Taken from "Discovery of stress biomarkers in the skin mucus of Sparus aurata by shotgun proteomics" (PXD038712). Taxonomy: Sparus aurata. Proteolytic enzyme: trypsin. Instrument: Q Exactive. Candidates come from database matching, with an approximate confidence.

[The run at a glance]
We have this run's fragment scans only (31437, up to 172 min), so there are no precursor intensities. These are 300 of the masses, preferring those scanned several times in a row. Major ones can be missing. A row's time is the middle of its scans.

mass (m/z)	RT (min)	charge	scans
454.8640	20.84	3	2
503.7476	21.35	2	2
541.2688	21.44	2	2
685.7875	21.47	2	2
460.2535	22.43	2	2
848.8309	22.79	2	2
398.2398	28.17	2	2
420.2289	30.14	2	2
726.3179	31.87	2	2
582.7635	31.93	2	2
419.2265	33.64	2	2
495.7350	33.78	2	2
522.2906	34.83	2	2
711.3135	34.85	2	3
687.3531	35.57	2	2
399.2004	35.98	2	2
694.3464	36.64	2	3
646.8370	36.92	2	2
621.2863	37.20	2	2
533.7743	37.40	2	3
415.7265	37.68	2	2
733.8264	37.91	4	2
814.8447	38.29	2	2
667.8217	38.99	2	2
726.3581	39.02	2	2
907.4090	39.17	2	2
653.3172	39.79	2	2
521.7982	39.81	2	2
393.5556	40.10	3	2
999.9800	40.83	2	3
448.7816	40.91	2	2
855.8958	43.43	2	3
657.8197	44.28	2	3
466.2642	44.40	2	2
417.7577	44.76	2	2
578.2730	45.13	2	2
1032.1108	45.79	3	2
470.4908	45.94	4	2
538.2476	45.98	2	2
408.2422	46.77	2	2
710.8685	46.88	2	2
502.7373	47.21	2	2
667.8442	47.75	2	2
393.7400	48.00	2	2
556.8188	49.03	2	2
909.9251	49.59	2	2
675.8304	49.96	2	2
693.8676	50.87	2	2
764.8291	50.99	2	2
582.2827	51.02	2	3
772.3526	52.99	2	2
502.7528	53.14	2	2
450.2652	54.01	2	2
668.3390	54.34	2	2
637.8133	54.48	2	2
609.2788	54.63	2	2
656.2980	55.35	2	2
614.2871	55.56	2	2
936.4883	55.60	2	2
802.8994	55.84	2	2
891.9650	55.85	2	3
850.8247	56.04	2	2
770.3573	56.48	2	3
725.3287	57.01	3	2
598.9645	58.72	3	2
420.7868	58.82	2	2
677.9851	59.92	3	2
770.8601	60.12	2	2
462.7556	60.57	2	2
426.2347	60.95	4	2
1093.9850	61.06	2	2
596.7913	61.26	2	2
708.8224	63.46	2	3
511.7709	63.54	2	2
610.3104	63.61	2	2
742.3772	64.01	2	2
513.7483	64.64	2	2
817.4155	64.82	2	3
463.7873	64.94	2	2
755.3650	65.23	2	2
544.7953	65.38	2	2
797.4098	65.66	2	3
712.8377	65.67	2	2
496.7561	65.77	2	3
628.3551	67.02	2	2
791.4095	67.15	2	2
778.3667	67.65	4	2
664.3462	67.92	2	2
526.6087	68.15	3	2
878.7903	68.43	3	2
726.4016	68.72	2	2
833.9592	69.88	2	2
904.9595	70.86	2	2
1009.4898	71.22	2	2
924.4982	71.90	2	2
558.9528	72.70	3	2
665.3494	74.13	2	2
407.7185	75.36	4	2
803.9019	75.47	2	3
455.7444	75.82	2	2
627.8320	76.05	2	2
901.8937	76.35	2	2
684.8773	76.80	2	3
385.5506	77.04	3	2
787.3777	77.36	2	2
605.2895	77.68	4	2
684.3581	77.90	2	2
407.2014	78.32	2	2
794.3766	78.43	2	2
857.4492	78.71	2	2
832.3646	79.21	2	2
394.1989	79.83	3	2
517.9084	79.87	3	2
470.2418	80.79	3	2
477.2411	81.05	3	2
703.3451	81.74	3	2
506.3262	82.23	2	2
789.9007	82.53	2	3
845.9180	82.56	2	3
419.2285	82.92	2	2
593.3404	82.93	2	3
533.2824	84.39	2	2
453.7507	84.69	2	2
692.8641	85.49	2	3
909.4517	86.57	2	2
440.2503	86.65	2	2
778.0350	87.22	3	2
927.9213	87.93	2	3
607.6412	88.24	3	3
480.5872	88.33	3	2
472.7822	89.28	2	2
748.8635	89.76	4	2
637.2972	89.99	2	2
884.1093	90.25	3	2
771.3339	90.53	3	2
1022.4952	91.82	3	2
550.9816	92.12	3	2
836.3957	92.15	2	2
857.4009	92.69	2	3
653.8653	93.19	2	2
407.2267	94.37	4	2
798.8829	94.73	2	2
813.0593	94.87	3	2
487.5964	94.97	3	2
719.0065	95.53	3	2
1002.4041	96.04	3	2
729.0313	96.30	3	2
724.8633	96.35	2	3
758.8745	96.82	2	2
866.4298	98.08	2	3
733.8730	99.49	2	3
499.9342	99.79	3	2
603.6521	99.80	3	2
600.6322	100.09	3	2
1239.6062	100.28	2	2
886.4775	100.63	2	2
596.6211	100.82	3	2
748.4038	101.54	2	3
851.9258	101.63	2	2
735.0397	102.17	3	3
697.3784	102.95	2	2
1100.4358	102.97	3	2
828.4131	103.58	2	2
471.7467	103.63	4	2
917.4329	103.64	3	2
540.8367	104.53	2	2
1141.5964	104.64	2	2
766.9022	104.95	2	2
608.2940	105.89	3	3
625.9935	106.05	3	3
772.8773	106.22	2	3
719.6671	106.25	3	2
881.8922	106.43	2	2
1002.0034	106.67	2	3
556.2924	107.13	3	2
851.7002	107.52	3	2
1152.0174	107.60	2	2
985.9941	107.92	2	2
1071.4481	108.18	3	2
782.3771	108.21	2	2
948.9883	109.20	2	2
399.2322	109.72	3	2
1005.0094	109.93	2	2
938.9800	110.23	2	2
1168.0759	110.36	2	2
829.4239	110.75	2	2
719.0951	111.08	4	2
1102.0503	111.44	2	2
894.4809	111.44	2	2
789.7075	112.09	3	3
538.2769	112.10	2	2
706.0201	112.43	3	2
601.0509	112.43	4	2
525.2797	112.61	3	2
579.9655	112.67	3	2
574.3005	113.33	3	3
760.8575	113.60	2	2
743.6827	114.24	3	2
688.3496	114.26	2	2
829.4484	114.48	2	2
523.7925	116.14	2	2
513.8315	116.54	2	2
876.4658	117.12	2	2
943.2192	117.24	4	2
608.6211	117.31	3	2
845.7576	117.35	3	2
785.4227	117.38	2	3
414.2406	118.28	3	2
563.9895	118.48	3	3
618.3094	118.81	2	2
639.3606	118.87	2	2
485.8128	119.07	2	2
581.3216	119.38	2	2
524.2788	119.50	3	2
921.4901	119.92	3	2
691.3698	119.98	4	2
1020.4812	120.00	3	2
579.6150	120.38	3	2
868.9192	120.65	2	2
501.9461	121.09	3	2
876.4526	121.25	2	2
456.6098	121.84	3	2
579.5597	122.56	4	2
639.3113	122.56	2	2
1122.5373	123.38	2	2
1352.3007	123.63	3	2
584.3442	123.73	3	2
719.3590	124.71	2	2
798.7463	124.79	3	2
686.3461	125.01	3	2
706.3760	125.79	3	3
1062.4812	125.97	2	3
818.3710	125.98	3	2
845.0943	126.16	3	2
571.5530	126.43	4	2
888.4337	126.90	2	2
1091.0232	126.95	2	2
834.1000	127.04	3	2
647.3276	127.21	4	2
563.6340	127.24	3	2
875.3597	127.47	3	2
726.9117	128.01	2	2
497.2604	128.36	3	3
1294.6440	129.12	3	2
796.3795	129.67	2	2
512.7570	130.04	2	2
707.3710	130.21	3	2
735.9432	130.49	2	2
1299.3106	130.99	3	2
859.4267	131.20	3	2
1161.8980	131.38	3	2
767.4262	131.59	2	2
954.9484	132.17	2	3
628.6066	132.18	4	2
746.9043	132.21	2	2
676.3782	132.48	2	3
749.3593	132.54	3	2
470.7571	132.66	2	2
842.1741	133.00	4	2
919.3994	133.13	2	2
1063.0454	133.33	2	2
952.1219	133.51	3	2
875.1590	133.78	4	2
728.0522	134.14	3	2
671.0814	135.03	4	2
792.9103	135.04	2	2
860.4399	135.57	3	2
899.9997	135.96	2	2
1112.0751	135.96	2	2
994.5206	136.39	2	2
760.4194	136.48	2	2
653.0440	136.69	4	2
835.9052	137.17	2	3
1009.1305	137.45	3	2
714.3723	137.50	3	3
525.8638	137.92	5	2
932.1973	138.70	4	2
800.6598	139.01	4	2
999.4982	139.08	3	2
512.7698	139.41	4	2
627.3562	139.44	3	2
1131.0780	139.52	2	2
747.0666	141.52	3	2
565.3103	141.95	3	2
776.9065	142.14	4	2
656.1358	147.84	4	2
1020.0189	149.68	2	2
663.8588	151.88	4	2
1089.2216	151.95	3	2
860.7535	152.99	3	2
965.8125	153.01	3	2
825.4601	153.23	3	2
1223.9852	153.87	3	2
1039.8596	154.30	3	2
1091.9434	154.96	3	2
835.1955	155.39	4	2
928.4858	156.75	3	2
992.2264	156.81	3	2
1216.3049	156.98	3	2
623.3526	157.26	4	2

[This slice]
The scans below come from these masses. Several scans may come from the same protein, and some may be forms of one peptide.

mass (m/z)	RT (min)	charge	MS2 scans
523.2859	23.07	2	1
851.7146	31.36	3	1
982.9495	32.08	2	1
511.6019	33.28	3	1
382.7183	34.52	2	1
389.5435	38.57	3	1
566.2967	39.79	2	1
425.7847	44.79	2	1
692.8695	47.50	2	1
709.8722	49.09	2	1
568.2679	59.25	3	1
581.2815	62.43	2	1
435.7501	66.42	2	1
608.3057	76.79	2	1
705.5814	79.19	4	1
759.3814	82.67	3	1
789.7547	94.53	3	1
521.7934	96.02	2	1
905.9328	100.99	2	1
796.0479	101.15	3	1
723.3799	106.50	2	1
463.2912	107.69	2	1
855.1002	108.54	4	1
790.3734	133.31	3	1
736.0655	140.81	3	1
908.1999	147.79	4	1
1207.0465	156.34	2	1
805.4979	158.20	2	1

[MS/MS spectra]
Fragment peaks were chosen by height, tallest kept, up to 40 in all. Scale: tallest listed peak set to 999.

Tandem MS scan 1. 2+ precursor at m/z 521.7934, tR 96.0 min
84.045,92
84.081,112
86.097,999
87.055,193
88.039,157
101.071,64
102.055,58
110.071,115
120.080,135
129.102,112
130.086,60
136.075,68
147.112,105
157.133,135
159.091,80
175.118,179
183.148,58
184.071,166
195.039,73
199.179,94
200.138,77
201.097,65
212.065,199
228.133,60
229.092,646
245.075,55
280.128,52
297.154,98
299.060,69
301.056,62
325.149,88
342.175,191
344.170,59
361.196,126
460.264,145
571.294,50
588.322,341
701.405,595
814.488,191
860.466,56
Leading candidate: NNILQVWR (confidence 99%)
Source protein: a variant or close relative of Glycine--tRNA ligase (GARS1, A0A671WF47)
Matched peaks:
84.045,92 [immonium Q-NH3]
84.081,112 [?]
86.097,999 [immonium L/I]
87.055,193 [a1]
88.039,157 [?]
101.071,64 [immonium Q]
102.055,58 [?]
110.071,115 [?]
120.080,135 [?]
129.102,112 [?]
130.086,60 [?]
136.075,68 [?]
147.112,105 [?]
157.133,135 [?]
159.091,80 [immonium W]
175.118,179 [y1]
183.148,58 [?]
184.071,166 [?]
195.039,73 [?]
199.179,94 [?]
200.138,77 [NI-CO internal]
201.097,65 [a2]
212.065,199 [b2-NH3]
228.133,60 [NI internal]
229.092,646 [b2]
245.075,55 [?]
280.128,52 [?]
297.154,98 [?]
299.060,69 [?]
301.056,62 [?]
325.149,88 [b3-NH3]
342.175,191 [b3]
344.170,59 [y2-NH3]
361.196,126 [y2]
460.264,145 [y3]
571.294,50 [y4-NH3]
588.322,341 [y4]
701.405,595 [y5]
814.488,191 [y6]
860.466,56 [?]

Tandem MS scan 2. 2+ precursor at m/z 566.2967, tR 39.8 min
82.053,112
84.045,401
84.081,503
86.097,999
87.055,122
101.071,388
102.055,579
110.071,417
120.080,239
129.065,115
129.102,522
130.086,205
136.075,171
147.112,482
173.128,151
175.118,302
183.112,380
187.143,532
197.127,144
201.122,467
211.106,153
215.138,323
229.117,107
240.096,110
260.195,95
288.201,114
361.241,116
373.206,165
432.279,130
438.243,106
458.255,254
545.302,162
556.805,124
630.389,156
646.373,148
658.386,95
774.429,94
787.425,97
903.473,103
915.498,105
Leading candidate: EVEQDVATLK (confidence 99%)
Source protein: Optineurin (OPTN, A0A671XLP5)
Matched peaks:
82.053,112 [?]
84.045,401 [immonium E-H2O]
84.081,503 [immonium K-NH3]
86.097,999 [immonium L/I]
87.055,122 [?]
101.071,388 [immonium Q]
102.055,579 [a1]
110.071,417 [?]
120.080,239 [?]
129.065,115 [?]
129.102,522 [y1-H2O]
130.086,205 [y1-NH3]
136.075,171 [?]
147.112,482 [y1]
173.128,151 [?]
175.118,302 [?]
183.112,380 [?]
187.143,532 [?]
197.127,144 [?]
201.122,467 [a2]
211.106,153 [b2-H2O]
215.138,323 [?]
229.117,107 [b2]
240.096,110 [?]
260.195,95 [y2]
288.201,114 [?]
361.241,116 [y3]
373.206,165 [?]
432.279,130 [y4]
438.243,106 [?]
458.255,254 [?]
545.302,162 [?]
556.805,124 [?]
630.389,156 [?]
646.373,148 [y6]
658.386,95 [?]
774.429,94 [y7]
787.425,97 [?]
903.473,103 [y8]
915.498,105 [?]

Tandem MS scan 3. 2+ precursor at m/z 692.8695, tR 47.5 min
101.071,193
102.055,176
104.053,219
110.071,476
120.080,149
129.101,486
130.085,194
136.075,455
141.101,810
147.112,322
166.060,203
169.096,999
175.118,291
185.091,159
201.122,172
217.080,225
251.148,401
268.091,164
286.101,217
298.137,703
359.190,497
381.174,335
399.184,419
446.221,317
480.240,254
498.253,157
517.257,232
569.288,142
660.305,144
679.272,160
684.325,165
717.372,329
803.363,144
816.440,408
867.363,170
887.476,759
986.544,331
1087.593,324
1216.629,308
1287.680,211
Leading candidate: PAETVAVTVASPDK (confidence 99%)
Source protein: 2',3'-cyclic-nucleotide 3'-phosphodiesterase (cnp, A0A671XM69)
Matched peaks:
101.071,193 [?]
102.055,176 [immonium E]
104.053,219 [?]
110.071,476 [?]
120.080,149 [?]
129.101,486 [y1-H2O]
130.085,194 [y1-NH3]
136.075,455 [?]
141.101,810 [a2]
147.112,322 [y1]
166.060,203 [?]
169.096,999 [b2]
175.118,291 [?]
185.091,159 [SP internal]
201.122,172 [TV internal]
217.080,225 [?]
251.148,401 [?]
268.091,164 [?]
286.101,217 [?]
298.137,703 [b3]
359.190,497 [y3]
381.174,335 [b4-H2O]
399.184,419 [b4]
446.221,317 [y4]
480.240,254 [b5-H2O]
498.253,157 [b5]
517.257,232 [y5]
569.288,142 [b6]
660.305,144 [?]
679.272,160 [?]
684.325,165 [?]
717.372,329 [y7]
803.363,144 [?]
816.440,408 [y8]
867.363,170 [?]
887.476,759 [y9]
986.544,331 [y10]
1087.593,324 [y11]
1216.629,308 [y12]
1287.680,211 [y13]

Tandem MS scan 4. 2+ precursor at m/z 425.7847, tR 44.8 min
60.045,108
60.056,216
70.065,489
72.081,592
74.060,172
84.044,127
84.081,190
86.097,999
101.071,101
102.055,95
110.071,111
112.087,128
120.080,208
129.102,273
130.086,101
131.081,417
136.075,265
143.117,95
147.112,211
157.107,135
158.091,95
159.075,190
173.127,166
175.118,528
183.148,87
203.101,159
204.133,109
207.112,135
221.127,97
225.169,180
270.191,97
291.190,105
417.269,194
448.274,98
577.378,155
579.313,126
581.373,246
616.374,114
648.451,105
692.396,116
Leading candidate: RLPPLVR (confidence 90%)
Source protein: Spermine synthase (SMS, A0A671TST9)
Matched peaks:
60.045,108 [?]
60.056,216 [?]
70.065,489 [immonium P]
72.081,592 [immonium V]
74.060,172 [?]
84.044,127 [?]
84.081,190 [?]
86.097,999 [immonium L/I]
101.071,101 [?]
102.055,95 [?]
110.071,111 [?]
112.087,128 [immonium R-NH3]
120.080,208 [?]
129.102,273 [?]
130.086,101 [?]
131.081,417 [?]
136.075,265 [?]
143.117,95 [?]
147.112,211 [?]
157.107,135 [y1-H2O]
158.091,95 [y1-NH3]
159.075,190 [?]
173.127,166 [?]
175.118,528 [y1]
183.148,87 [?]
203.101,159 [?]
204.133,109 [?]
207.112,135 [?]
221.127,97 [?]
225.169,180 [?]
270.191,97 [b2]
291.190,105 [y5^2]
417.269,194 [p-NH3^2]
448.274,98 [?]
577.378,155 [b5]
579.313,126 [?]
581.373,246 [y5]
616.374,114 [?]
648.451,105 [?]
692.396,116 [?]

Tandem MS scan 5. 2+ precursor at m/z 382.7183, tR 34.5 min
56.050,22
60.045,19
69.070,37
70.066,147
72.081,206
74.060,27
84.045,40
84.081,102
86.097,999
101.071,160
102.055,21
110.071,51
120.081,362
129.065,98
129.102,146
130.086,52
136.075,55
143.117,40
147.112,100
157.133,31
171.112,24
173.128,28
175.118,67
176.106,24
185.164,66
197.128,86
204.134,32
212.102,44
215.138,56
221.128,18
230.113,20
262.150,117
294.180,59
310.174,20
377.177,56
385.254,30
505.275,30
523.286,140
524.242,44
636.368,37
Leading candidate: GAIGTAFK (confidence 95%)
Source protein: Glycine--tRNA ligase (GARS1, A0A671WF47)
Matched peaks:
56.050,22 [?]
60.045,19 [?]
69.070,37 [?]
70.066,147 [?]
72.081,206 [?]
74.060,27 [immonium T]
84.045,40 [?]
84.081,102 [immonium K-NH3]
86.097,999 [immonium L/I]
101.071,160 [a2]
102.055,21 [?]
110.071,51 [?]
120.081,362 [immonium F]
129.065,98 [b2]
129.102,146 [y1-H2O]
130.086,52 [y1-NH3]
136.075,55 [?]
143.117,40 [IG-CO internal]
147.112,100 [y1]
157.133,31 [?]
171.112,24 [IG internal]
173.128,28 [?]
175.118,67 [?]
176.106,24 [?]
185.164,66 [?]
197.128,86 [?]
204.134,32 [?]
212.102,44 [GTA-H2O internal]
215.138,56 [?]
221.128,18 [?]
230.113,20 [GTA internal]
262.150,117 [y5^2]
294.180,59 [y2]
310.174,20 [y6-NH3^2]
377.177,56 [?]
385.254,30 [?]
505.275,30 [y5-H2O]
523.286,140 [y5]
524.242,44 [?]
636.368,37 [y6]

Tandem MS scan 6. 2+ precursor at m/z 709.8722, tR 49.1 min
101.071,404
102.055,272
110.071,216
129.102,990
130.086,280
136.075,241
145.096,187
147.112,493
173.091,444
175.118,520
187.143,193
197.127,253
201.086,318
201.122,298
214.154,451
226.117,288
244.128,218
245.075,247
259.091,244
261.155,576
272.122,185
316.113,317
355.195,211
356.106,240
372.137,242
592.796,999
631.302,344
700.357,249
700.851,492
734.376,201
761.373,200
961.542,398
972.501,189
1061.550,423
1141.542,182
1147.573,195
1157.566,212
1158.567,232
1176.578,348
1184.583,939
Leading candidate: TAVTVSVTEASPEK (confidence 90%)
Source protein: 2',3'-cyclic-nucleotide 3'-phosphodiesterase (cnp, A0A671XM69)
Matched peaks:
101.071,404 [?]
102.055,272 [immonium E]
110.071,216 [?]
129.102,990 [y1-H2O]
130.086,280 [y1-NH3]
136.075,241 [?]
145.096,187 [a2]
147.112,493 [y1]
173.091,444 [b2]
175.118,520 [?]
187.143,193 [?]
197.127,253 [?]
201.086,318 [?]
201.122,298 [?]
214.154,451 [?]
226.117,288 [?]
244.128,218 [?]
245.075,247 [?]
259.091,244 [?]
261.155,576 [?]
272.122,185 [?]
316.113,317 [?]
355.195,211 [b4-H2O]
356.106,240 [?]
372.137,242 [?]
592.796,999 [?]
631.302,344 [?]
700.357,249 [?]
700.851,492 [?]
734.376,201 [?]
761.373,200 [y7]
961.542,398 [?]
972.501,189 [?]
1061.550,423 [?]
1141.542,182 [?]
1147.573,195 [y11]
1157.566,212 [?]
1158.567,232 [?]
1176.578,348 [?]
1184.583,939 [?]

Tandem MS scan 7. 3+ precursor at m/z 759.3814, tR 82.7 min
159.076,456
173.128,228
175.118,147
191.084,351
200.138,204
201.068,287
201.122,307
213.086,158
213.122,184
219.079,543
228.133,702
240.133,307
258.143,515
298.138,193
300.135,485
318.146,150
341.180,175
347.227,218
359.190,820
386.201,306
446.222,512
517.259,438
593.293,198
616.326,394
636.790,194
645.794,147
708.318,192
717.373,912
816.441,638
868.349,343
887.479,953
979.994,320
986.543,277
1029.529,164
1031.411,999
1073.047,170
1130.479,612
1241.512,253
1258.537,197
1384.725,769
Against scan 3, this peptide measures about 891.40 Da heavier. Recurring here: scan 3's y3, y4, y5, y7, y8, y9 and y10.
Leading candidate: MSVTDTEKPAETVAVTVASPDK (confidence 99%)
Source protein: 2',3'-cyclic-nucleotide 3'-phosphodiesterase (cnp, A0A671XM69)
Matched peaks:
159.076,456 [?]
173.128,228 [VT-CO internal]
175.118,147 [?]
191.084,351 [a2]
200.138,204 [?]
201.068,287 [b2-H2O]
201.122,307 [VT internal]
213.086,158 [PD internal]
213.122,184 [?]
219.079,543 [b2]
228.133,702 [?]
240.133,307 [?]
258.143,515 [?]
298.138,193 [PAE internal]
300.135,485 [b3-H2O]
318.146,150 [b3]
341.180,175 [y3-H2O]
347.227,218 [?]
359.190,820 [y3]
386.201,306 [?]
446.222,512 [y4]
517.259,438 [y5]
593.293,198 [?]
616.326,394 [y6]
636.790,194 [b12-H2O^2]
645.794,147 [b12^2]
708.318,192 [?]
717.373,912 [y7]
816.441,638 [y8]
868.349,343 [?]
887.479,953 [y9]
979.994,320 [y19^2]
986.543,277 [y10]
1029.529,164 [y20^2]
1031.411,999 [?]
1073.047,170 [y21^2]
1130.479,612 [?]
1241.512,253 [?]
1258.537,197 [?]
1384.725,769 [y14]
Likely also present: SAVQVYC(cam)DMDSLK (2+), giving 159.076 is b2; 258.143 is b3; 347.227 is y3; 386.201 is b4; 593.293 is y5; 708.318 is y6; 868.349 is y7; 1031.411 is y8; 1130.479 is y9; 1258.537 is y10

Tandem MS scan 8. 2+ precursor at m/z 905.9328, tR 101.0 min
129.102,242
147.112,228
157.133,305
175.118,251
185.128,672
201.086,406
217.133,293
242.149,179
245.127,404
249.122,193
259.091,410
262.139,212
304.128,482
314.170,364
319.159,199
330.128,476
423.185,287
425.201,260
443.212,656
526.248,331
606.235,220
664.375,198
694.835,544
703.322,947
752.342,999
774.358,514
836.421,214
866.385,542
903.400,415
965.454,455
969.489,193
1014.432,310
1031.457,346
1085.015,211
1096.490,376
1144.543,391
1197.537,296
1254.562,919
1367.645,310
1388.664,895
Leading candidate: SSFTPFLQEAPSAEGDK (confidence 99%)
Source protein: Carbonic anhydrase (CA5B, A0A671UV44)
Matched peaks:
129.102,242 [y1-H2O]
147.112,228 [y1]
157.133,305 [?]
175.118,251 [?]
185.128,672 [?]
201.086,406 [?]
217.133,293 [?]
242.149,179 [?]
245.127,404 [?]
249.122,193 [?]
259.091,410 [?]
262.139,212 [y2]
304.128,482 [b3-H2O]
314.170,364 [?]
319.159,199 [y3]
330.128,476 [?]
423.185,287 [b4]
425.201,260 [?]
443.212,656 [?]
526.248,331 [?]
606.235,220 [?]
664.375,198 [?]
694.835,544 [y13^2]
703.322,947 [y7]
752.342,999 [?]
774.358,514 [y8]
836.421,214 [?]
866.385,542 [?]
903.400,415 [y9]
965.454,455 [?]
969.489,193 [?]
1014.432,310 [y10-NH3]
1031.457,346 [y10]
1085.015,211 [?]
1096.490,376 [?]
1144.543,391 [y11]
1197.537,296 [?]
1254.562,919 [?]
1367.645,310 [?]
1388.664,895 [y13]

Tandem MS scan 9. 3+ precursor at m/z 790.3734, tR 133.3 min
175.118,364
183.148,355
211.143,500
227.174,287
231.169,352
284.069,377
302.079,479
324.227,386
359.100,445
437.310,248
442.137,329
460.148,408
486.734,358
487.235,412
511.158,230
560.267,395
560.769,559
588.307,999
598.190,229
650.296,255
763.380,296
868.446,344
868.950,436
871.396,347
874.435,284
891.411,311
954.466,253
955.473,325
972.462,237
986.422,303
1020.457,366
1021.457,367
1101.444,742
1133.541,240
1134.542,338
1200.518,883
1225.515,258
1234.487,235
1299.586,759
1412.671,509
Leading candidate: C(pyrocam)SAGTSSPLLLVVDDTNHTQDR (confidence 70%)
Source protein: 2',3'-cyclic-nucleotide 3'-phosphodiesterase (cnp, A0A671XM69), if the peptide is right
Matched peaks:
175.118,364 [y1]
183.148,355 [PL-CO internal]
211.143,500 [PL internal]
227.174,287 [LL internal]
231.169,352 [?]
284.069,377 [b3-H2O]
302.079,479 [b3]
324.227,386 [PLL internal]
359.100,445 [b4]
437.310,248 [PLLL internal]
442.137,329 [b5-H2O]
460.148,408 [b5]
486.734,358 [?]
487.235,412 [?]
511.158,230 [?]
560.267,395 [?]
560.769,559 [?]
588.307,999 [?]
598.190,229 [?]
650.296,255 [y11^2]
763.380,296 [y13^2]
868.446,344 [y15^2]
868.950,436 [y15^2+i]
871.396,347 [y7]
874.435,284 [?]
891.411,311 [?]
954.466,253 [?]
955.473,325 [y17^2]
972.462,237 [?]
986.422,303 [y8]
1020.457,366 [?]
1021.457,367 [?]
1101.444,742 [y9]
1133.541,240 [?]
1134.542,338 [?]
1200.518,883 [y10]
1225.515,258 [?]
1234.487,235 [?]
1299.586,759 [y11]
1412.671,509 [y12]

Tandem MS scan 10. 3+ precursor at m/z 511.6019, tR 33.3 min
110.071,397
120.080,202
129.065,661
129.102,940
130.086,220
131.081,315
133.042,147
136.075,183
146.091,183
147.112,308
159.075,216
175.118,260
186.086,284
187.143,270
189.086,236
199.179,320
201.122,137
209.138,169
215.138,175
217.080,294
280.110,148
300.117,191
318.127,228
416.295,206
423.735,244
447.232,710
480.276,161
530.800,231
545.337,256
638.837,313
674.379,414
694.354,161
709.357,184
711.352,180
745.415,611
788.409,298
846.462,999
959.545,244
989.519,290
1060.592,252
Leading candidate: AGQSETLTAEELRK (confidence 99%)
Source protein: ubiquitinyl hydrolase 1 (ATXN3, A0A671W4T9)
Matched peaks:
110.071,397 [?]
120.080,202 [?]
129.065,661 [b2]
129.102,940 [y1-H2O]
130.086,220 [y1-NH3]
131.081,315 [?]
133.042,147 [?]
136.075,183 [?]
146.091,183 [?]
147.112,308 [y1]
159.075,216 [?]
175.118,260 [?]
186.086,284 [GQ internal]
187.143,270 [TL-CO internal]
189.086,236 [SE-CO internal]
199.179,320 [?]
201.122,137 [?]
209.138,169 [?]
215.138,175 [TL internal]
217.080,294 [SE internal]
280.110,148 [?]
300.117,191 [SET-H2O internal]
318.127,228 [SET internal]
416.295,206 [y3]
423.735,244 [y7^2]
447.232,710 [?]
480.276,161 [y8^2]
530.800,231 [y9^2]
545.337,256 [y4]
638.837,313 [y11^2]
674.379,414 [y5]
694.354,161 [y12-NH3^2]
709.357,184 [?]
711.352,180 [?]
745.415,611 [y6]
788.409,298 [?]
846.462,999 [y7]
959.545,244 [y8]
989.519,290 [?]
1060.592,252 [y9]

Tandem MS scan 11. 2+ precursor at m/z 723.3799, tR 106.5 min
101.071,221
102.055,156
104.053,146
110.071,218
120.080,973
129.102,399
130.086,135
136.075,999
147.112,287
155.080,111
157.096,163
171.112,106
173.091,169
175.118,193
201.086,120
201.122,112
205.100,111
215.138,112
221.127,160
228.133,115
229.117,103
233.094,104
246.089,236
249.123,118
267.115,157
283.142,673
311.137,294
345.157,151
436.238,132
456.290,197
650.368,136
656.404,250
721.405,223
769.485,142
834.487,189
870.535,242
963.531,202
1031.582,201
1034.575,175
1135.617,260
Leading candidate: YFTAELATLTTSK (confidence 99%)
Source protein: Short/branched chain specific acyl-CoA dehydrogenase, mitochondrial (ACADSB, A0A671Y0M4)
Matched peaks:
101.071,221 [?]
102.055,156 [immonium E]
104.053,146 [?]
110.071,218 [?]
120.080,973 [immonium F]
129.102,399 [y1-H2O]
130.086,135 [y1-NH3]
136.075,999 [immonium Y]
147.112,287 [y1]
155.080,111 [TA-H2O internal]
157.096,163 [?]
171.112,106 [?]
173.091,169 [TA internal]
175.118,193 [?]
201.086,120 [AE internal]
201.122,112 [?]
205.100,111 [?]
215.138,112 [TL internal]
221.127,160 [FT-CO internal]
228.133,115 [?]
229.117,103 [?]
233.094,104 [?]
246.089,236 [?]
249.123,118 [FT internal]
267.115,157 [?]
283.142,673 [a2]
311.137,294 [b2]
345.157,151 [?]
436.238,132 [y4]
456.290,197 [?]
650.368,136 [y6]
656.404,250 [?]
721.405,223 [y7]
769.485,142 [?]
834.487,189 [y8]
870.535,242 [?]
963.531,202 [y9]
1031.582,201 [?]
1034.575,175 [y10]
1135.617,260 [y11]

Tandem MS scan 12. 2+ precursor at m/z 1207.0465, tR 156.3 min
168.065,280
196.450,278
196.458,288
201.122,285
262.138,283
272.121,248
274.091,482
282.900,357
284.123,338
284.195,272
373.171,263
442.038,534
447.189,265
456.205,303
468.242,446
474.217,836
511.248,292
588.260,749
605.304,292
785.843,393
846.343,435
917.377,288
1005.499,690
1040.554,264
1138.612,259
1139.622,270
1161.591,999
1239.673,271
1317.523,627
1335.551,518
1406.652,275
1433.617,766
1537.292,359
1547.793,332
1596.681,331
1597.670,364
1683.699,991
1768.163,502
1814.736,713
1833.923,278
Leading candidate: unidentified

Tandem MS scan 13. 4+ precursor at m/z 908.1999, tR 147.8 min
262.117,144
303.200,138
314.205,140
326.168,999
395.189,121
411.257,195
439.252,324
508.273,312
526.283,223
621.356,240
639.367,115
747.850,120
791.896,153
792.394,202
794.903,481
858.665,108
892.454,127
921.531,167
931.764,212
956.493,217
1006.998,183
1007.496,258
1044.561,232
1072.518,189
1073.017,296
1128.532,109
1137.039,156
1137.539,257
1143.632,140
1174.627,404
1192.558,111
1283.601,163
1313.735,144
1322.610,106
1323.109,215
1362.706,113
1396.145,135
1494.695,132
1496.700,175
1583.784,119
Leading candidate: TVPDLLSIFNEQEMTETVHDTNGHGYLATLVGK (confidence 90%)
Source protein: Spermine synthase (SMS, A0A671TST9)
Matched peaks:
262.117,144 [?]
303.200,138 [y3]
314.205,140 [LLS internal]
326.168,999 [PDL internal]
395.189,121 [b4-H2O]
411.257,195 [?]
439.252,324 [PDLL internal]
508.273,312 [b5-H2O]
526.283,223 [b5]
621.356,240 [b6-H2O]
639.367,115 [b6]
747.850,120 [?]
791.896,153 [y15^2]
792.394,202 [y15^2+i]
794.903,481 [?]
858.665,108 [?]
892.454,127 [?]
921.531,167 [y9]
931.764,212 [?]
956.493,217 [?]
1006.998,183 [y19^2]
1007.496,258 [y19^2+i]
1044.561,232 [?]
1072.518,189 [y20^2]
1073.017,296 [y20^2+i]
1128.532,109 [y21-NH3^2]
1137.039,156 [y21^2]
1137.539,257 [y21^2+i]
1143.632,140 [?]
1174.627,404 [?]
1192.558,111 [?]
1283.601,163 [?]
1313.735,144 [?]
1322.610,106 [y24^2]
1323.109,215 [y24^2+i]
1362.706,113 [?]
1396.145,135 [y25^2]
1494.695,132 [?]
1496.700,175 [?]
1583.784,119 [?]

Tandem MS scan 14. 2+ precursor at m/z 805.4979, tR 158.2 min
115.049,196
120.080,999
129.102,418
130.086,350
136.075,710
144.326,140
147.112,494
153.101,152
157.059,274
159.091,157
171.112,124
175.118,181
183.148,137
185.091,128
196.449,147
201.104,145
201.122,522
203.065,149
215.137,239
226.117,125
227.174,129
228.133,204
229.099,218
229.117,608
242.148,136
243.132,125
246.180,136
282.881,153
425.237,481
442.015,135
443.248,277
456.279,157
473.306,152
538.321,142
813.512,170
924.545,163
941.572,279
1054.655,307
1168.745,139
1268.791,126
Leading candidate: DLLTLLQQLVQVVK (confidence 99%)
Source protein: Non-SMC condensin I complex, subunit G (NCAPG, A0A671X671)
Matched peaks:
115.049,196 [?]
120.080,999 [?]
129.102,418 [y1-H2O]
130.086,350 [y1-NH3]
136.075,710 [?]
144.326,140 [?]
147.112,494 [y1]
153.101,152 [?]
157.059,274 [?]
159.091,157 [?]
171.112,124 [?]
175.118,181 [?]
183.148,137 [?]
185.091,128 [?]
196.449,147 [?]
201.104,145 [?]
201.122,522 [a2]
203.065,149 [?]
215.137,239 [LT internal]
226.117,125 [?]
227.174,129 [LL internal]
228.133,204 [VQ internal]
229.099,218 [?]
229.117,608 [b2]
242.148,136 [LQ internal]
243.132,125 [?]
246.180,136 [y2]
282.881,153 [?]
425.237,481 [b4-H2O]
442.015,135 [?]
443.248,277 [b4]
456.279,157 [y4-NH3]
473.306,152 [y4]
538.321,142 [b5-H2O]
813.512,170 [y7]
924.545,163 [y8-NH3]
941.572,279 [y8]
1054.655,307 [y9]
1168.745,139 [?]
1268.791,126 [y11]

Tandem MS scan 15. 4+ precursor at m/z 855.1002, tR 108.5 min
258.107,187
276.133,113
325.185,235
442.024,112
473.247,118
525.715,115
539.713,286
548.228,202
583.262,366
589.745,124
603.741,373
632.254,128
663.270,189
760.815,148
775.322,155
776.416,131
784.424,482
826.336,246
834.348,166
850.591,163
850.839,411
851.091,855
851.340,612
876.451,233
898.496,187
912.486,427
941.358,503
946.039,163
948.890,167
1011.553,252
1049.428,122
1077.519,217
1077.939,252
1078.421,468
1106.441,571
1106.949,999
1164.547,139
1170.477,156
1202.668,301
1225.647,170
Leading candidate: EFRDDYDHQGGGGSTEFGSSGFRDDDYMGGR (confidence 90%)
Source protein: Eukaryotic translation initiation factor 4H (EIF4H, A0A671TVN6)
Matched peaks:
258.107,187 [?]
276.133,113 [?]
325.185,235 [?]
442.024,112 [?]
473.247,118 [?]
525.715,115 [?]
539.713,286 [b8^2]
548.228,202 [?]
583.262,366 [y5]
589.745,124 [?]
603.741,373 [b9^2]
632.254,128 [b10^2]
663.270,189 [b5]
760.815,148 [?]
775.322,155 [?]
776.416,131 [?]
784.424,482 [?]
826.336,246 [b6]
834.348,166 [?]
850.591,163 [p-H2O^4]
850.839,411 [p-NH3^4]
851.091,855 [p-NH3^4+i]
851.340,612 [p-NH3^4+2i]
876.451,233 [?]
898.496,187 [?]
912.486,427 [?]
941.358,503 [b7]
946.039,163 [?]
948.890,167 [y17^2]
1011.553,252 [?]
1049.428,122 [y20^2]
1077.519,217 [?]
1077.939,252 [y21^2]
1078.421,468 [b8]
1106.441,571 [y22^2]
1106.949,999 [y22^2+i]
1164.547,139 [?]
1170.477,156 [y23^2]
1202.668,301 [?]
1225.647,170 [?]

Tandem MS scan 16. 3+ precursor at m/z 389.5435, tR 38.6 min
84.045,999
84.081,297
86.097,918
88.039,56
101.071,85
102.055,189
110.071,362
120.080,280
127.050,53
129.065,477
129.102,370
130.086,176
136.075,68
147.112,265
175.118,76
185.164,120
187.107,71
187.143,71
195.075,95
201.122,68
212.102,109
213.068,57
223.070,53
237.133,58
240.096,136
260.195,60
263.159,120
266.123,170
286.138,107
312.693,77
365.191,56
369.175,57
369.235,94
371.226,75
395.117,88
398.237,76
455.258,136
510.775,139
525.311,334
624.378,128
Leading candidate: EQGDLVHQLK (confidence 99%)
Source protein: a variant or close relative of Glycine--tRNA ligase (GARS1, A0A671WF47)
Matched peaks:
84.045,999 [immonium E-H2O]
84.081,297 [immonium K-NH3]
86.097,918 [immonium L/I]
88.039,56 [immonium D]
101.071,85 [immonium Q]
102.055,189 [a1]
110.071,362 [immonium H]
120.080,280 [?]
127.050,53 [?]
129.065,477 [?]
129.102,370 [y1-H2O]
130.086,176 [y1-NH3]
136.075,68 [?]
147.112,265 [y1]
175.118,76 [?]
185.164,120 [?]
187.107,71 [?]
187.143,71 [?]
195.075,95 [?]
201.122,68 [?]
212.102,109 [?]
213.068,57 [?]
223.070,53 [?]
237.133,58 [VH internal]
240.096,136 [b2-H2O]
260.195,60 [y2]
263.159,120 [y4^2]
266.123,170 [HQ internal]
286.138,107 [GDL internal]
312.693,77 [y5^2]
365.191,56 [VHQ internal]
369.175,57 [?]
369.235,94 [y6^2]
371.226,75 [y3-NH3]
395.117,88 [?]
398.237,76 [?]
455.258,136 [y8^2]
510.775,139 [y9-NH3^2]
525.311,334 [y4]
624.378,128 [y5]

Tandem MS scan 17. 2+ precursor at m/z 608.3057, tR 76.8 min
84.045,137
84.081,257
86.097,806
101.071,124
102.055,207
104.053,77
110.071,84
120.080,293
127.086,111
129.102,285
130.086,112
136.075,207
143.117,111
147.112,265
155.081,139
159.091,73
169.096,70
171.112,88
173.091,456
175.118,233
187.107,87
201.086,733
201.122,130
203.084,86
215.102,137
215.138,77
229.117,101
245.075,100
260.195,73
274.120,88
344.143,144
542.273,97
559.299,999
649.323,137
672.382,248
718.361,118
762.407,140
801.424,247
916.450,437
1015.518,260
Leading candidate: AEVDELPGMVR (confidence 99%)
Source protein: Glycine--tRNA ligase (GARS1, A0A671WF47)
Matched peaks:
84.045,137 [immonium E-H2O]
84.081,257 [?]
86.097,806 [immonium L/I]
101.071,124 [?]
102.055,207 [immonium E]
104.053,77 [immonium M]
110.071,84 [?]
120.080,293 [?]
127.086,111 [PG-CO internal]
129.102,285 [?]
130.086,112 [?]
136.075,207 [?]
143.117,111 [?]
147.112,265 [?]
155.081,139 [PG internal]
159.091,73 [?]
169.096,70 [?]
171.112,88 [?]
173.091,456 [a2]
175.118,233 [y1]
187.107,87 [VD-CO internal]
201.086,733 [b2]
201.122,130 [EV-CO internal]
203.084,86 [?]
215.102,137 [VD internal]
215.138,77 [?]
229.117,101 [EV internal]
245.075,100 [DE internal]
260.195,73 [?]
274.120,88 [?]
344.143,144 [EVD internal]
542.273,97 [y5-NH3]
559.299,999 [y5]
649.323,137 [?]
672.382,248 [y6]
718.361,118 [?]
762.407,140 [?]
801.424,247 [y7]
916.450,437 [y8]
1015.518,260 [y9]

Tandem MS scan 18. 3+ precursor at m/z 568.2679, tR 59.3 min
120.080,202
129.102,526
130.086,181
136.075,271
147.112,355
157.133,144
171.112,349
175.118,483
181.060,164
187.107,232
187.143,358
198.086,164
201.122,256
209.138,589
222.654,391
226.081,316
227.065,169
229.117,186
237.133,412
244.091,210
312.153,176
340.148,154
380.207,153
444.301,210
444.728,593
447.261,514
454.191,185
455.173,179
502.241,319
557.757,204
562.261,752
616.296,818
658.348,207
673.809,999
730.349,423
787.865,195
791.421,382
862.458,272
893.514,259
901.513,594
Leading candidate: QDIDVEDEEADLRR (confidence 99%)
Source protein: ubiquitinyl hydrolase 1 (ATXN3, A0A671W4T9)
Matched peaks:
120.080,202 [?]
129.102,526 [?]
130.086,181 [?]
136.075,271 [?]
147.112,355 [?]
157.133,144 [?]
171.112,349 [?]
175.118,483 [y1]
181.060,164 [?]
187.107,232 [?]
187.143,358 [?]
198.086,164 [?]
201.122,256 [DI-CO internal]
209.138,589 [?]
222.654,391 [y3^2]
226.081,316 [b2-H2O]
227.065,169 [b2-NH3]
229.117,186 [DI internal]
237.133,412 [?]
244.091,210 [b2]
312.153,176 [?]
340.148,154 [b3-NH3]
380.207,153 [y6^2]
444.301,210 [y3]
444.728,593 [y7^2]
447.261,514 [?]
454.191,185 [b4-H2O]
455.173,179 [b4-NH3]
502.241,319 [y8^2]
557.757,204 [y9-H2O^2]
562.261,752 [p-H2O^3]
616.296,818 [y10^2]
658.348,207 [?]
673.809,999 [y11^2]
730.349,423 [y12^2]
787.865,195 [y13^2]
791.421,382 [?]
862.458,272 [?]
893.514,259 [?]
901.513,594 [?]

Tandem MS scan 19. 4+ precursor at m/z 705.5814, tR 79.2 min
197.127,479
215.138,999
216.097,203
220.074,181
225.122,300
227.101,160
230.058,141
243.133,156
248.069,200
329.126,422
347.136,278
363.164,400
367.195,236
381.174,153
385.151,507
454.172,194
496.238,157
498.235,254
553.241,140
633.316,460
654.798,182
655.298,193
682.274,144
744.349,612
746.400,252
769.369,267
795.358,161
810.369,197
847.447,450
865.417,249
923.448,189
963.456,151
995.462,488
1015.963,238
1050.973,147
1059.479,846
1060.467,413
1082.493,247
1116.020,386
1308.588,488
Leading candidate: ELC(cam)SVISADDHGVKPESPESSVEGYK (confidence 90%)
Source protein: 2',3'-cyclic-nucleotide 3'-phosphodiesterase (cnp, A0A671XM69)
Matched peaks:
197.127,479 [?]
215.138,999 [a2]
216.097,203 [?]
220.074,181 [C(cam)S-CO internal]
225.122,300 [b2-H2O]
227.101,160 [PE internal]
230.058,141 [C(cam)S-H2O internal]
243.133,156 [b2]
248.069,200 [C(cam)S internal]
329.126,422 [C(cam)SV-H2O internal]
347.136,278 [C(cam)SV internal]
363.164,400 [?]
367.195,236 [y3]
381.174,153 [?]
385.151,507 [b3-H2O]
454.172,194 [?]
496.238,157 [y4]
498.235,254 [y9^2]
553.241,140 [?]
633.316,460 [?]
654.798,182 [y12^2]
655.298,193 [y12^2+i]
682.274,144 [?]
744.349,612 [y21^3]
746.400,252 [?]
769.369,267 [y7]
795.358,161 [?]
810.369,197 [?]
847.447,450 [?]
865.417,249 [y16^2]
923.448,189 [?]
963.456,151 [?]
995.462,488 [y9]
1015.963,238 [y19^2]
1050.973,147 [y20-NH3^2]
1059.479,846 [y20^2]
1060.467,413 [?]
1082.493,247 [y10]
1116.020,386 [y21^2]
1308.588,488 [y12]

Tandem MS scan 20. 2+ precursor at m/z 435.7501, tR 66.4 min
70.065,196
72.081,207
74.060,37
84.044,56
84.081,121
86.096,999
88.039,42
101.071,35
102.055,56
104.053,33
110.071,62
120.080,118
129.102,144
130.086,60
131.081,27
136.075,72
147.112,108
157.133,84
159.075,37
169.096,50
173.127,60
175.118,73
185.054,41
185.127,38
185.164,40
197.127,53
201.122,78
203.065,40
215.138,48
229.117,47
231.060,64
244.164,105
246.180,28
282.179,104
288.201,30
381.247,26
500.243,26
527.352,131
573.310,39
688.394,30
Leading candidate: DDIPALVK (confidence 95%)
Source protein: Hydroxyacid-oxoacid transhydrogenase, mitochondrial (ADHFE1, A0A671TVC4)
Matched peaks:
70.065,196 [immonium P]
72.081,207 [immonium V]
74.060,37 [?]
84.044,56 [?]
84.081,121 [immonium K-NH3]
86.096,999 [immonium L/I]
88.039,42 [a1]
101.071,35 [?]
102.055,56 [?]
104.053,33 [?]
110.071,62 [?]
120.080,118 [?]
129.102,144 [y1-H2O]
130.086,60 [y1-NH3]
131.081,27 [?]
136.075,72 [?]
147.112,108 [y1]
157.133,84 [AL-CO internal]
159.075,37 [?]
169.096,50 [PA internal]
173.127,60 [?]
175.118,73 [?]
185.054,41 [?]
185.127,38 [AL internal]
185.164,40 [?]
197.127,53 [?]
201.122,78 [DI-CO internal]
203.065,40 [a2]
215.138,48 [?]
229.117,47 [DI internal]
231.060,64 [b2]
244.164,105 [?]
246.180,28 [y2]
282.179,104 [IPA internal]
288.201,30 [?]
381.247,26 [PALV internal]
500.243,26 [?]
527.352,131 [y5]
573.310,39 [?]
688.394,30 [?]

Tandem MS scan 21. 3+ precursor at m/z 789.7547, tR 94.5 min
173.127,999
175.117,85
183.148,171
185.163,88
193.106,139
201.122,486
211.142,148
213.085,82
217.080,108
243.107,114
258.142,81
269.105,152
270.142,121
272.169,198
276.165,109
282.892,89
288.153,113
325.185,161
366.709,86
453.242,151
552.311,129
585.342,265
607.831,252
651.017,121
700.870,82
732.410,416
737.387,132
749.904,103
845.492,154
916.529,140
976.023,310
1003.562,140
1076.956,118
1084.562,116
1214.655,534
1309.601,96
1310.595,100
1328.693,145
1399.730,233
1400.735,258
Leading candidate: TVSEPLNQVANPNSAIFGGAKPR (confidence 99%)
Source protein: Eukaryotic translation initiation factor 4H (EIF4H, A0A671TVN6)
Matched peaks:
173.127,999 [a2]
175.117,85 [y1]
183.148,171 [PL-CO internal]
185.163,88 [?]
193.106,139 [?]
201.122,486 [b2]
211.142,148 [PL internal]
213.085,82 [?]
217.080,108 [SE internal]
243.107,114 [NQ internal]
258.142,81 [?]
269.105,152 [?]
270.142,121 [b3-H2O]
272.169,198 [y2]
276.165,109 [?]
282.892,89 [?]
288.153,113 [b3]
325.185,161 [PLN internal]
366.709,86 [y7^2]
453.242,151 [PLNQ internal]
552.311,129 [PLNQV internal]
585.342,265 [y6]
607.831,252 [y12^2]
651.017,121 [?]
700.870,82 [?]
732.410,416 [y7]
737.387,132 [?]
749.904,103 [y15^2]
845.492,154 [y8]
916.529,140 [y9]
976.023,310 [y19^2]
1003.562,140 [y10]
1076.956,118 [?]
1084.562,116 [?]
1214.655,534 [y12]
1309.601,96 [?]
1310.595,100 [?]
1328.693,145 [y13]
1399.730,233 [y14]
1400.735,258 [y14+i]

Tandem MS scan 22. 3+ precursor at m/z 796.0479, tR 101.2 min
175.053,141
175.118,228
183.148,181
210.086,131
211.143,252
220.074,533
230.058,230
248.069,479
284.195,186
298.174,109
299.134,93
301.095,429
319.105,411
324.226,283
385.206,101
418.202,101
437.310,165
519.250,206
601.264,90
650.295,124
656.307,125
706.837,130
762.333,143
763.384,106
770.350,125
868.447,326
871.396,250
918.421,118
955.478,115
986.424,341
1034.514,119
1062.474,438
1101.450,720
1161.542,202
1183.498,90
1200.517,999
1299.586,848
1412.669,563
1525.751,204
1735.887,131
Leading candidate: C(cam)SAGTSSPLLLVVDDTNHTQDR (confidence 99%)
Source protein: 2',3'-cyclic-nucleotide 3'-phosphodiesterase (cnp, A0A671XM69)
Matched peaks:
175.053,141 [?]
175.118,228 [y1]
183.148,181 [PL-CO internal]
210.086,131 [?]
211.143,252 [PL internal]
220.074,533 [a2]
230.058,230 [b2-H2O]
248.069,479 [b2]
284.195,186 [?]
298.174,109 [SPL internal]
299.134,93 [?]
301.095,429 [b3-H2O]
319.105,411 [b3]
324.226,283 [PLL internal]
385.206,101 [SSPL internal]
418.202,101 [y3]
437.310,165 [PLLL internal]
519.250,206 [y4]
601.264,90 [?]
650.295,124 [y11^2]
656.307,125 [y5]
706.837,130 [y12^2]
762.333,143 [?]
763.384,106 [y13^2]
770.350,125 [y6]
868.447,326 [y15^2]
871.396,250 [y7]
918.421,118 [?]
955.478,115 [y17^2]
986.424,341 [y8]
1034.514,119 [y19^2]
1062.474,438 [?]
1101.450,720 [y9]
1161.542,202 [?]
1183.498,90 [y10-NH3]
1200.517,999 [y10]
1299.586,848 [y11]
1412.669,563 [y12]
1525.751,204 [y13]
1735.887,131 [y15]

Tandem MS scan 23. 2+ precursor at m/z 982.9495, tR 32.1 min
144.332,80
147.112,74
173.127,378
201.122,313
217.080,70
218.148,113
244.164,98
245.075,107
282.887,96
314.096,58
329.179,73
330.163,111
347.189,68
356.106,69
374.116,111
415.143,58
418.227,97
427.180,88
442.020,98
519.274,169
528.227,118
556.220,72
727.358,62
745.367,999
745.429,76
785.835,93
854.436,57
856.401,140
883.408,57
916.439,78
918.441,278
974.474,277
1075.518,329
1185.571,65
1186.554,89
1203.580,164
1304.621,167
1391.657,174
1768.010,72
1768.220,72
Leading candidate: SIEDESTQTTQPETAEAK (confidence 99%)
Source protein: Optineurin (OPTN, A0A671XLP5)
Matched peaks:
144.332,80 [?]
147.112,74 [y1]
173.127,378 [a2]
201.122,313 [b2]
217.080,70 [ES internal]
218.148,113 [y2]
244.164,98 [?]
245.075,107 [ED internal]
282.887,96 [?]
314.096,58 [?]
329.179,73 [y3-H2O]
330.163,111 [b3]
347.189,68 [y3]
356.106,69 [EDE-H2O internal]
374.116,111 [EDE internal]
415.143,58 [?]
418.227,97 [y4]
427.180,88 [b4-H2O]
442.020,98 [?]
519.274,169 [y5]
528.227,118 [PETAE internal]
556.220,72 [b5-H2O]
727.358,62 [y7-H2O]
745.367,999 [y7]
745.429,76 [?]
785.835,93 [?]
854.436,57 [?]
856.401,140 [y8-NH3]
883.408,57 [?]
916.439,78 [?]
918.441,278 [?]
974.474,277 [y9]
1075.518,329 [y10]
1185.571,65 [y11-H2O]
1186.554,89 [y11-NH3]
1203.580,164 [y11]
1304.621,167 [y12]
1391.657,174 [y13]
1768.010,72 [?]
1768.220,72 [?]

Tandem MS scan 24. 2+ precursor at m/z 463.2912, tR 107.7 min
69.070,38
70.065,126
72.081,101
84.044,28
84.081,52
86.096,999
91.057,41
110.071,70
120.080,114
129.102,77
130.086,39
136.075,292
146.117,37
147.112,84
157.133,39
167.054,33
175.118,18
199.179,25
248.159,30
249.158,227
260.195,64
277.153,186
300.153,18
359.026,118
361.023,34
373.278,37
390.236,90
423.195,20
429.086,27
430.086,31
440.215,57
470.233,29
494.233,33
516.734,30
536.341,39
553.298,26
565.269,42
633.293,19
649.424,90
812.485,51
Leading candidate: IYLYLIK (confidence 99%)
Source protein: Glycine--tRNA ligase (GARS1, A0A671WF47)
Matched peaks:
69.070,38 [?]
70.065,126 [?]
72.081,101 [?]
84.044,28 [?]
84.081,52 [immonium K-NH3]
86.096,999 [immonium L/I]
91.057,41 [?]
110.071,70 [?]
120.080,114 [?]
129.102,77 [y1-H2O]
130.086,39 [y1-NH3]
136.075,292 [immonium Y]
146.117,37 [?]
147.112,84 [y1]
157.133,39 [?]
167.054,33 [?]
175.118,18 [?]
199.179,25 [?]
248.159,30 [?]
249.158,227 [a2]
260.195,64 [y2]
277.153,186 [b2]
300.153,18 [?]
359.026,118 [?]
361.023,34 [?]
373.278,37 [y3]
390.236,90 [b3]
423.195,20 [?]
429.086,27 [?]
430.086,31 [?]
440.215,57 [YLY internal]
470.233,29 [?]
494.233,33 [?]
516.734,30 [?]
536.341,39 [y4]
553.298,26 [b4]
565.269,42 [?]
633.293,19 [?]
649.424,90 [y5]
812.485,51 [y6]

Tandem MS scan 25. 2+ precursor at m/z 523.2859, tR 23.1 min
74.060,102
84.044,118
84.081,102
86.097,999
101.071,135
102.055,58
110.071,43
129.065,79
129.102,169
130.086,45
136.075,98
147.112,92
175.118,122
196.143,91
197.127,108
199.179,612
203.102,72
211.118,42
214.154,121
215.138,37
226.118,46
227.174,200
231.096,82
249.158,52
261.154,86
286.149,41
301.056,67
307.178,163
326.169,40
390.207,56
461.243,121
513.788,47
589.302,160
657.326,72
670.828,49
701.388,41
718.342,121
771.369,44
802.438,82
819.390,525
Leading candidate: LITEQASQR (confidence 99%)
Source protein: a variant or close relative of Isocitrate dehydrogenase [NAD] subunit, mitochondrial (IDH3A, A0A671UN86)
Matched peaks:
74.060,102 [immonium T]
84.044,118 [immonium E-H2O]
84.081,102 [?]
86.097,999 [immonium L/I]
101.071,135 [immonium Q]
102.055,58 [immonium E]
110.071,43 [?]
129.065,79 [?]
129.102,169 [?]
130.086,45 [?]
136.075,98 [?]
147.112,92 [?]
175.118,122 [y1]
196.143,91 [?]
197.127,108 [IT-H2O internal]
199.179,612 [a2]
203.102,72 [TE-CO internal]
211.118,42 [?]
214.154,121 [?]
215.138,37 [IT internal]
226.118,46 [?]
227.174,200 [b2]
231.096,82 [TE internal]
249.158,52 [?]
261.154,86 [?]
286.149,41 [y2-NH3]
301.056,67 [?]
307.178,163 [?]
326.169,40 [?]
390.207,56 [y3]
461.243,121 [y4]
513.788,47 [?]
589.302,160 [y5]
657.326,72 [?]
670.828,49 [?]
701.388,41 [?]
718.342,121 [y6]
771.369,44 [?]
802.438,82 [?]
819.390,525 [y7]

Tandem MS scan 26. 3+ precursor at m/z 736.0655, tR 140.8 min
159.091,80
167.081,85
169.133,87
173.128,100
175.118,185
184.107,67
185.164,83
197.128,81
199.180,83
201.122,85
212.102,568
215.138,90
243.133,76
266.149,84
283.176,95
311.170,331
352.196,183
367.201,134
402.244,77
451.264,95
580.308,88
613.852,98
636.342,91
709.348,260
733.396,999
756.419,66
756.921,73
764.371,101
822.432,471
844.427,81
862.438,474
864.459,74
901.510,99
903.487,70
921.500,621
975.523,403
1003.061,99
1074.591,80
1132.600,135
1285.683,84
Leading candidate: TLHVEEIVPNVIEPSFGIGR (confidence 99%)
Source protein: Glycine--tRNA ligase (GARS1, A0A671WF47)
Matched peaks:
159.091,80 [?]
167.081,85 [?]
169.133,87 [?]
173.128,100 [?]
175.118,185 [y1]
184.107,67 [PN-CO internal]
185.164,83 [?]
197.128,81 [b2-H2O]
199.180,83 [?]
201.122,85 [?]
212.102,568 [PN internal]
215.138,90 [b2]
243.133,76 [EI internal]
266.149,84 [?]
283.176,95 [?]
311.170,331 [VPN internal]
352.196,183 [b3]
367.201,134 [y7^2]
402.244,77 [y4]
451.264,95 [b4]
580.308,88 [b5]
613.852,98 [?]
636.342,91 [y6]
709.348,260 [b6]
733.396,999 [y7]
756.419,66 [?]
756.921,73 [?]
764.371,101 [?]
822.432,471 [b7]
844.427,81 [y8-H2O]
862.438,474 [y8]
864.459,74 [?]
901.510,99 [?]
903.487,70 [b8-H2O]
921.500,621 [b8]
975.523,403 [y9]
1003.061,99 [?]
1074.591,80 [y10]
1132.600,135 [b10]
1285.683,84 [y12]

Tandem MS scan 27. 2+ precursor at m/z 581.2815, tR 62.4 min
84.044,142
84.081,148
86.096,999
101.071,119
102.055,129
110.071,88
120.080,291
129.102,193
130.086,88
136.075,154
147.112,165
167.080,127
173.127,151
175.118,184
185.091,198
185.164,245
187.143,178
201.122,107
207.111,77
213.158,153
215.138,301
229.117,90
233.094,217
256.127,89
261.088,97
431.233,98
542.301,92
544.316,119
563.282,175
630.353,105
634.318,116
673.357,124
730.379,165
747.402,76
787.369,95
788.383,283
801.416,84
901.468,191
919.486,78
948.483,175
Leading candidate: EMLDELQQR (confidence 99%)
Source protein: Optineurin (OPTN, A0A671XLP5)
Matched peaks:
84.044,142 [immonium E-H2O]
84.081,148 [?]
86.096,999 [immonium L/I]
101.071,119 [immonium Q]
102.055,129 [a1]
110.071,88 [?]
120.080,291 [?]
129.102,193 [?]
130.086,88 [?]
136.075,154 [?]
147.112,165 [?]
167.080,127 [?]
173.127,151 [?]
175.118,184 [y1]
185.091,198 [?]
185.164,245 [?]
187.143,178 [?]
201.122,107 [?]
207.111,77 [?]
213.158,153 [?]
215.138,301 [?]
229.117,90 [?]
233.094,217 [a2]
256.127,89 [?]
261.088,97 [b2]
431.233,98 [y3]
542.301,92 [?]
544.316,119 [y4]
563.282,175 [?]
630.353,105 [?]
634.318,116 [?]
673.357,124 [y5]
730.379,165 [?]
747.402,76 [?]
787.369,95 [?]
788.383,283 [y6]
801.416,84 [?]
901.468,191 [y7]
919.486,78 [?]
948.483,175 [?]

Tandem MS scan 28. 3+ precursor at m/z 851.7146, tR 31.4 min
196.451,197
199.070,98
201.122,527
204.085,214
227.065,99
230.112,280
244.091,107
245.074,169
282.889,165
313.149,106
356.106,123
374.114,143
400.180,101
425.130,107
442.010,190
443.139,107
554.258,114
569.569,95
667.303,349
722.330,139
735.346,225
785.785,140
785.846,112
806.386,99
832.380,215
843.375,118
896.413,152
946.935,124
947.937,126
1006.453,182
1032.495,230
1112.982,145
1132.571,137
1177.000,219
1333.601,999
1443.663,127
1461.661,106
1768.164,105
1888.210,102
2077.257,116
Compared with scan 23, the neutral mass is about 588.24 Da heavier. Shared peaks include scan 23's b2. Shifted by that mass: that scan's y1 to 735.346 (y6 here), y2 to 806.386 (y7 here), y4 to 1006.453 (y9 here), y7 to 1333.601 (y12 here).
Leading candidate: SIEDESTQTTQPETAEAKEDSEK (confidence 90%)
Source protein: Optineurin (OPTN, A0A671XLP5)
Matched peaks:
196.451,197 [?]
199.070,98 [?]
201.122,527 [b2]
204.085,214 [?]
227.065,99 [ED-H2O internal]
230.112,280 [TQ internal]
244.091,107 [?]
245.074,169 [ED internal]
282.889,165 [?]
313.149,106 [?]
356.106,123 [EDE-H2O internal]
374.114,143 [EDE internal]
400.180,101 [?]
425.130,107 [?]
442.010,190 [?]
443.139,107 [?]
554.258,114 [y10^2]
569.569,95 [?]
667.303,349 [y12^2]
722.330,139 [y13-H2O^2]
735.346,225 [y6]
785.785,140 [?]
785.846,112 [?]
806.386,99 [y7]
832.380,215 [y15^2]
843.375,118 [?]
896.413,152 [y16^2]
946.935,124 [y17^2]
947.937,126 [?]
1006.453,182 [y9]
1032.495,230 [?]
1112.982,145 [?]
1132.571,137 [?]
1177.000,219 [y21^2]
1333.601,999 [y12]
1443.663,127 [y13-H2O]
1461.661,106 [y13]
1768.164,105 [?]
1888.210,102 [?]
2077.257,116 [?]

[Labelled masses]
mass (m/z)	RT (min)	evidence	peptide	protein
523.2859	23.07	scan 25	LITEQASQR	a variant or close relative of IDH3A
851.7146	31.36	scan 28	SIEDESTQTTQPETAEAKEDSEK	OPTN
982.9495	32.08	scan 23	SIEDESTQTTQPETAEAK	OPTN
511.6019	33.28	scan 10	AGQSETLTAEELRK	ATXN3
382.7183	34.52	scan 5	GAIGTAFK	GARS1
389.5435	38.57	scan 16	EQGDLVHQLK	a variant or close relative of GARS1
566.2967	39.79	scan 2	EVEQDVATLK	OPTN
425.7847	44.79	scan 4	RLPPLVR	SMS
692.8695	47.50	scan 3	PAETVAVTVASPDK	cnp
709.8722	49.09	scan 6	TAVTVSVTEASPEK	cnp
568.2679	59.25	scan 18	QDIDVEDEEADLRR	ATXN3
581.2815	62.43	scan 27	EMLDELQQR	OPTN
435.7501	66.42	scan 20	DDIPALVK	ADHFE1
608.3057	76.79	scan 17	AEVDELPGMVR	GARS1
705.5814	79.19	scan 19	ELC(cam)SVISADDHGVKPESPESSVEGYK	cnp
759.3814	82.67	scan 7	MSVTDTEKPAETVAVTVASPDK	cnp
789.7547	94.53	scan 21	TVSEPLNQVANPNSAIFGGAKPR	EIF4H
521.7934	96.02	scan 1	NNILQVWR	a variant or close relative of GARS1
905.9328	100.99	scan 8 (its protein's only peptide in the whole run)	SSFTPFLQEAPSAEGDK	CA5B (rests on one peptide)
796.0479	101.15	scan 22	C(cam)SAGTSSPLLLVVDDTNHTQDR	cnp
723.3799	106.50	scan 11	YFTAELATLTTSK	ACADSB
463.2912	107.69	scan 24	IYLYLIK	GARS1
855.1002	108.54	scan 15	EFRDDYDHQGGGGSTEFGSSGFRDDDYMGGR	EIF4H
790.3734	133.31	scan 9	C(pyrocam)SAGTSSPLLLVVDDTNHTQDR (uncertain)	cnp, if the peptide is right
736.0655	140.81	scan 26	TLHVEEIVPNVIEPSFGIGR	GARS1
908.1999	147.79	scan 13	TVPDLLSIFNEQEMTETVHDTNGHGYLATLVGK	SMS
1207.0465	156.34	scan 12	unknown	-
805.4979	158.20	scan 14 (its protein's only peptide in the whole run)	DLLTLLQQLVQVVK	NCAPG (rests on one peptide)

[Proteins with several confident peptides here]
- Scans 1, 5, 16, 17, 24 and 26: 6 peptides of Glycine--tRNA ligase (GARS1, A0A671WF47) or of its close relatives.
- Scans 2, 23, 27 and 28: 4 peptides of Optineurin (OPTN, A0A671XLP5). These scans cover residues 235-257, 302-311 and 387-395 of its 544 residues.
- Scans 3, 6, 7, 19 and 22: 5 peptides of 2',3'-cyclic-nucleotide 3'-phosphodiesterase (cnp, A0A671XM69). These scans cover residues 214-249, 390-415 and 425-446 of its 734 residues. Scan 9 may belong here too.
- Scans 4 and 13: 2 peptides of Spermine synthase (SMS, A0A671TST9). These scans cover residues 21-53 and 107-113 of its 360 residues.
- Scans 10 and 18: 2 peptides of ubiquitinyl hydrolase 1 (ATXN3, A0A671W4T9). These scans cover residues 243-256 and 290-303 of its 348 residues.
- Scans 15 and 21: 2 peptides of Eukaryotic translation initiation factor 4H (EIF4H, A0A671TVN6). These scans cover residues 159-189 and 247-269 of its 272 residues.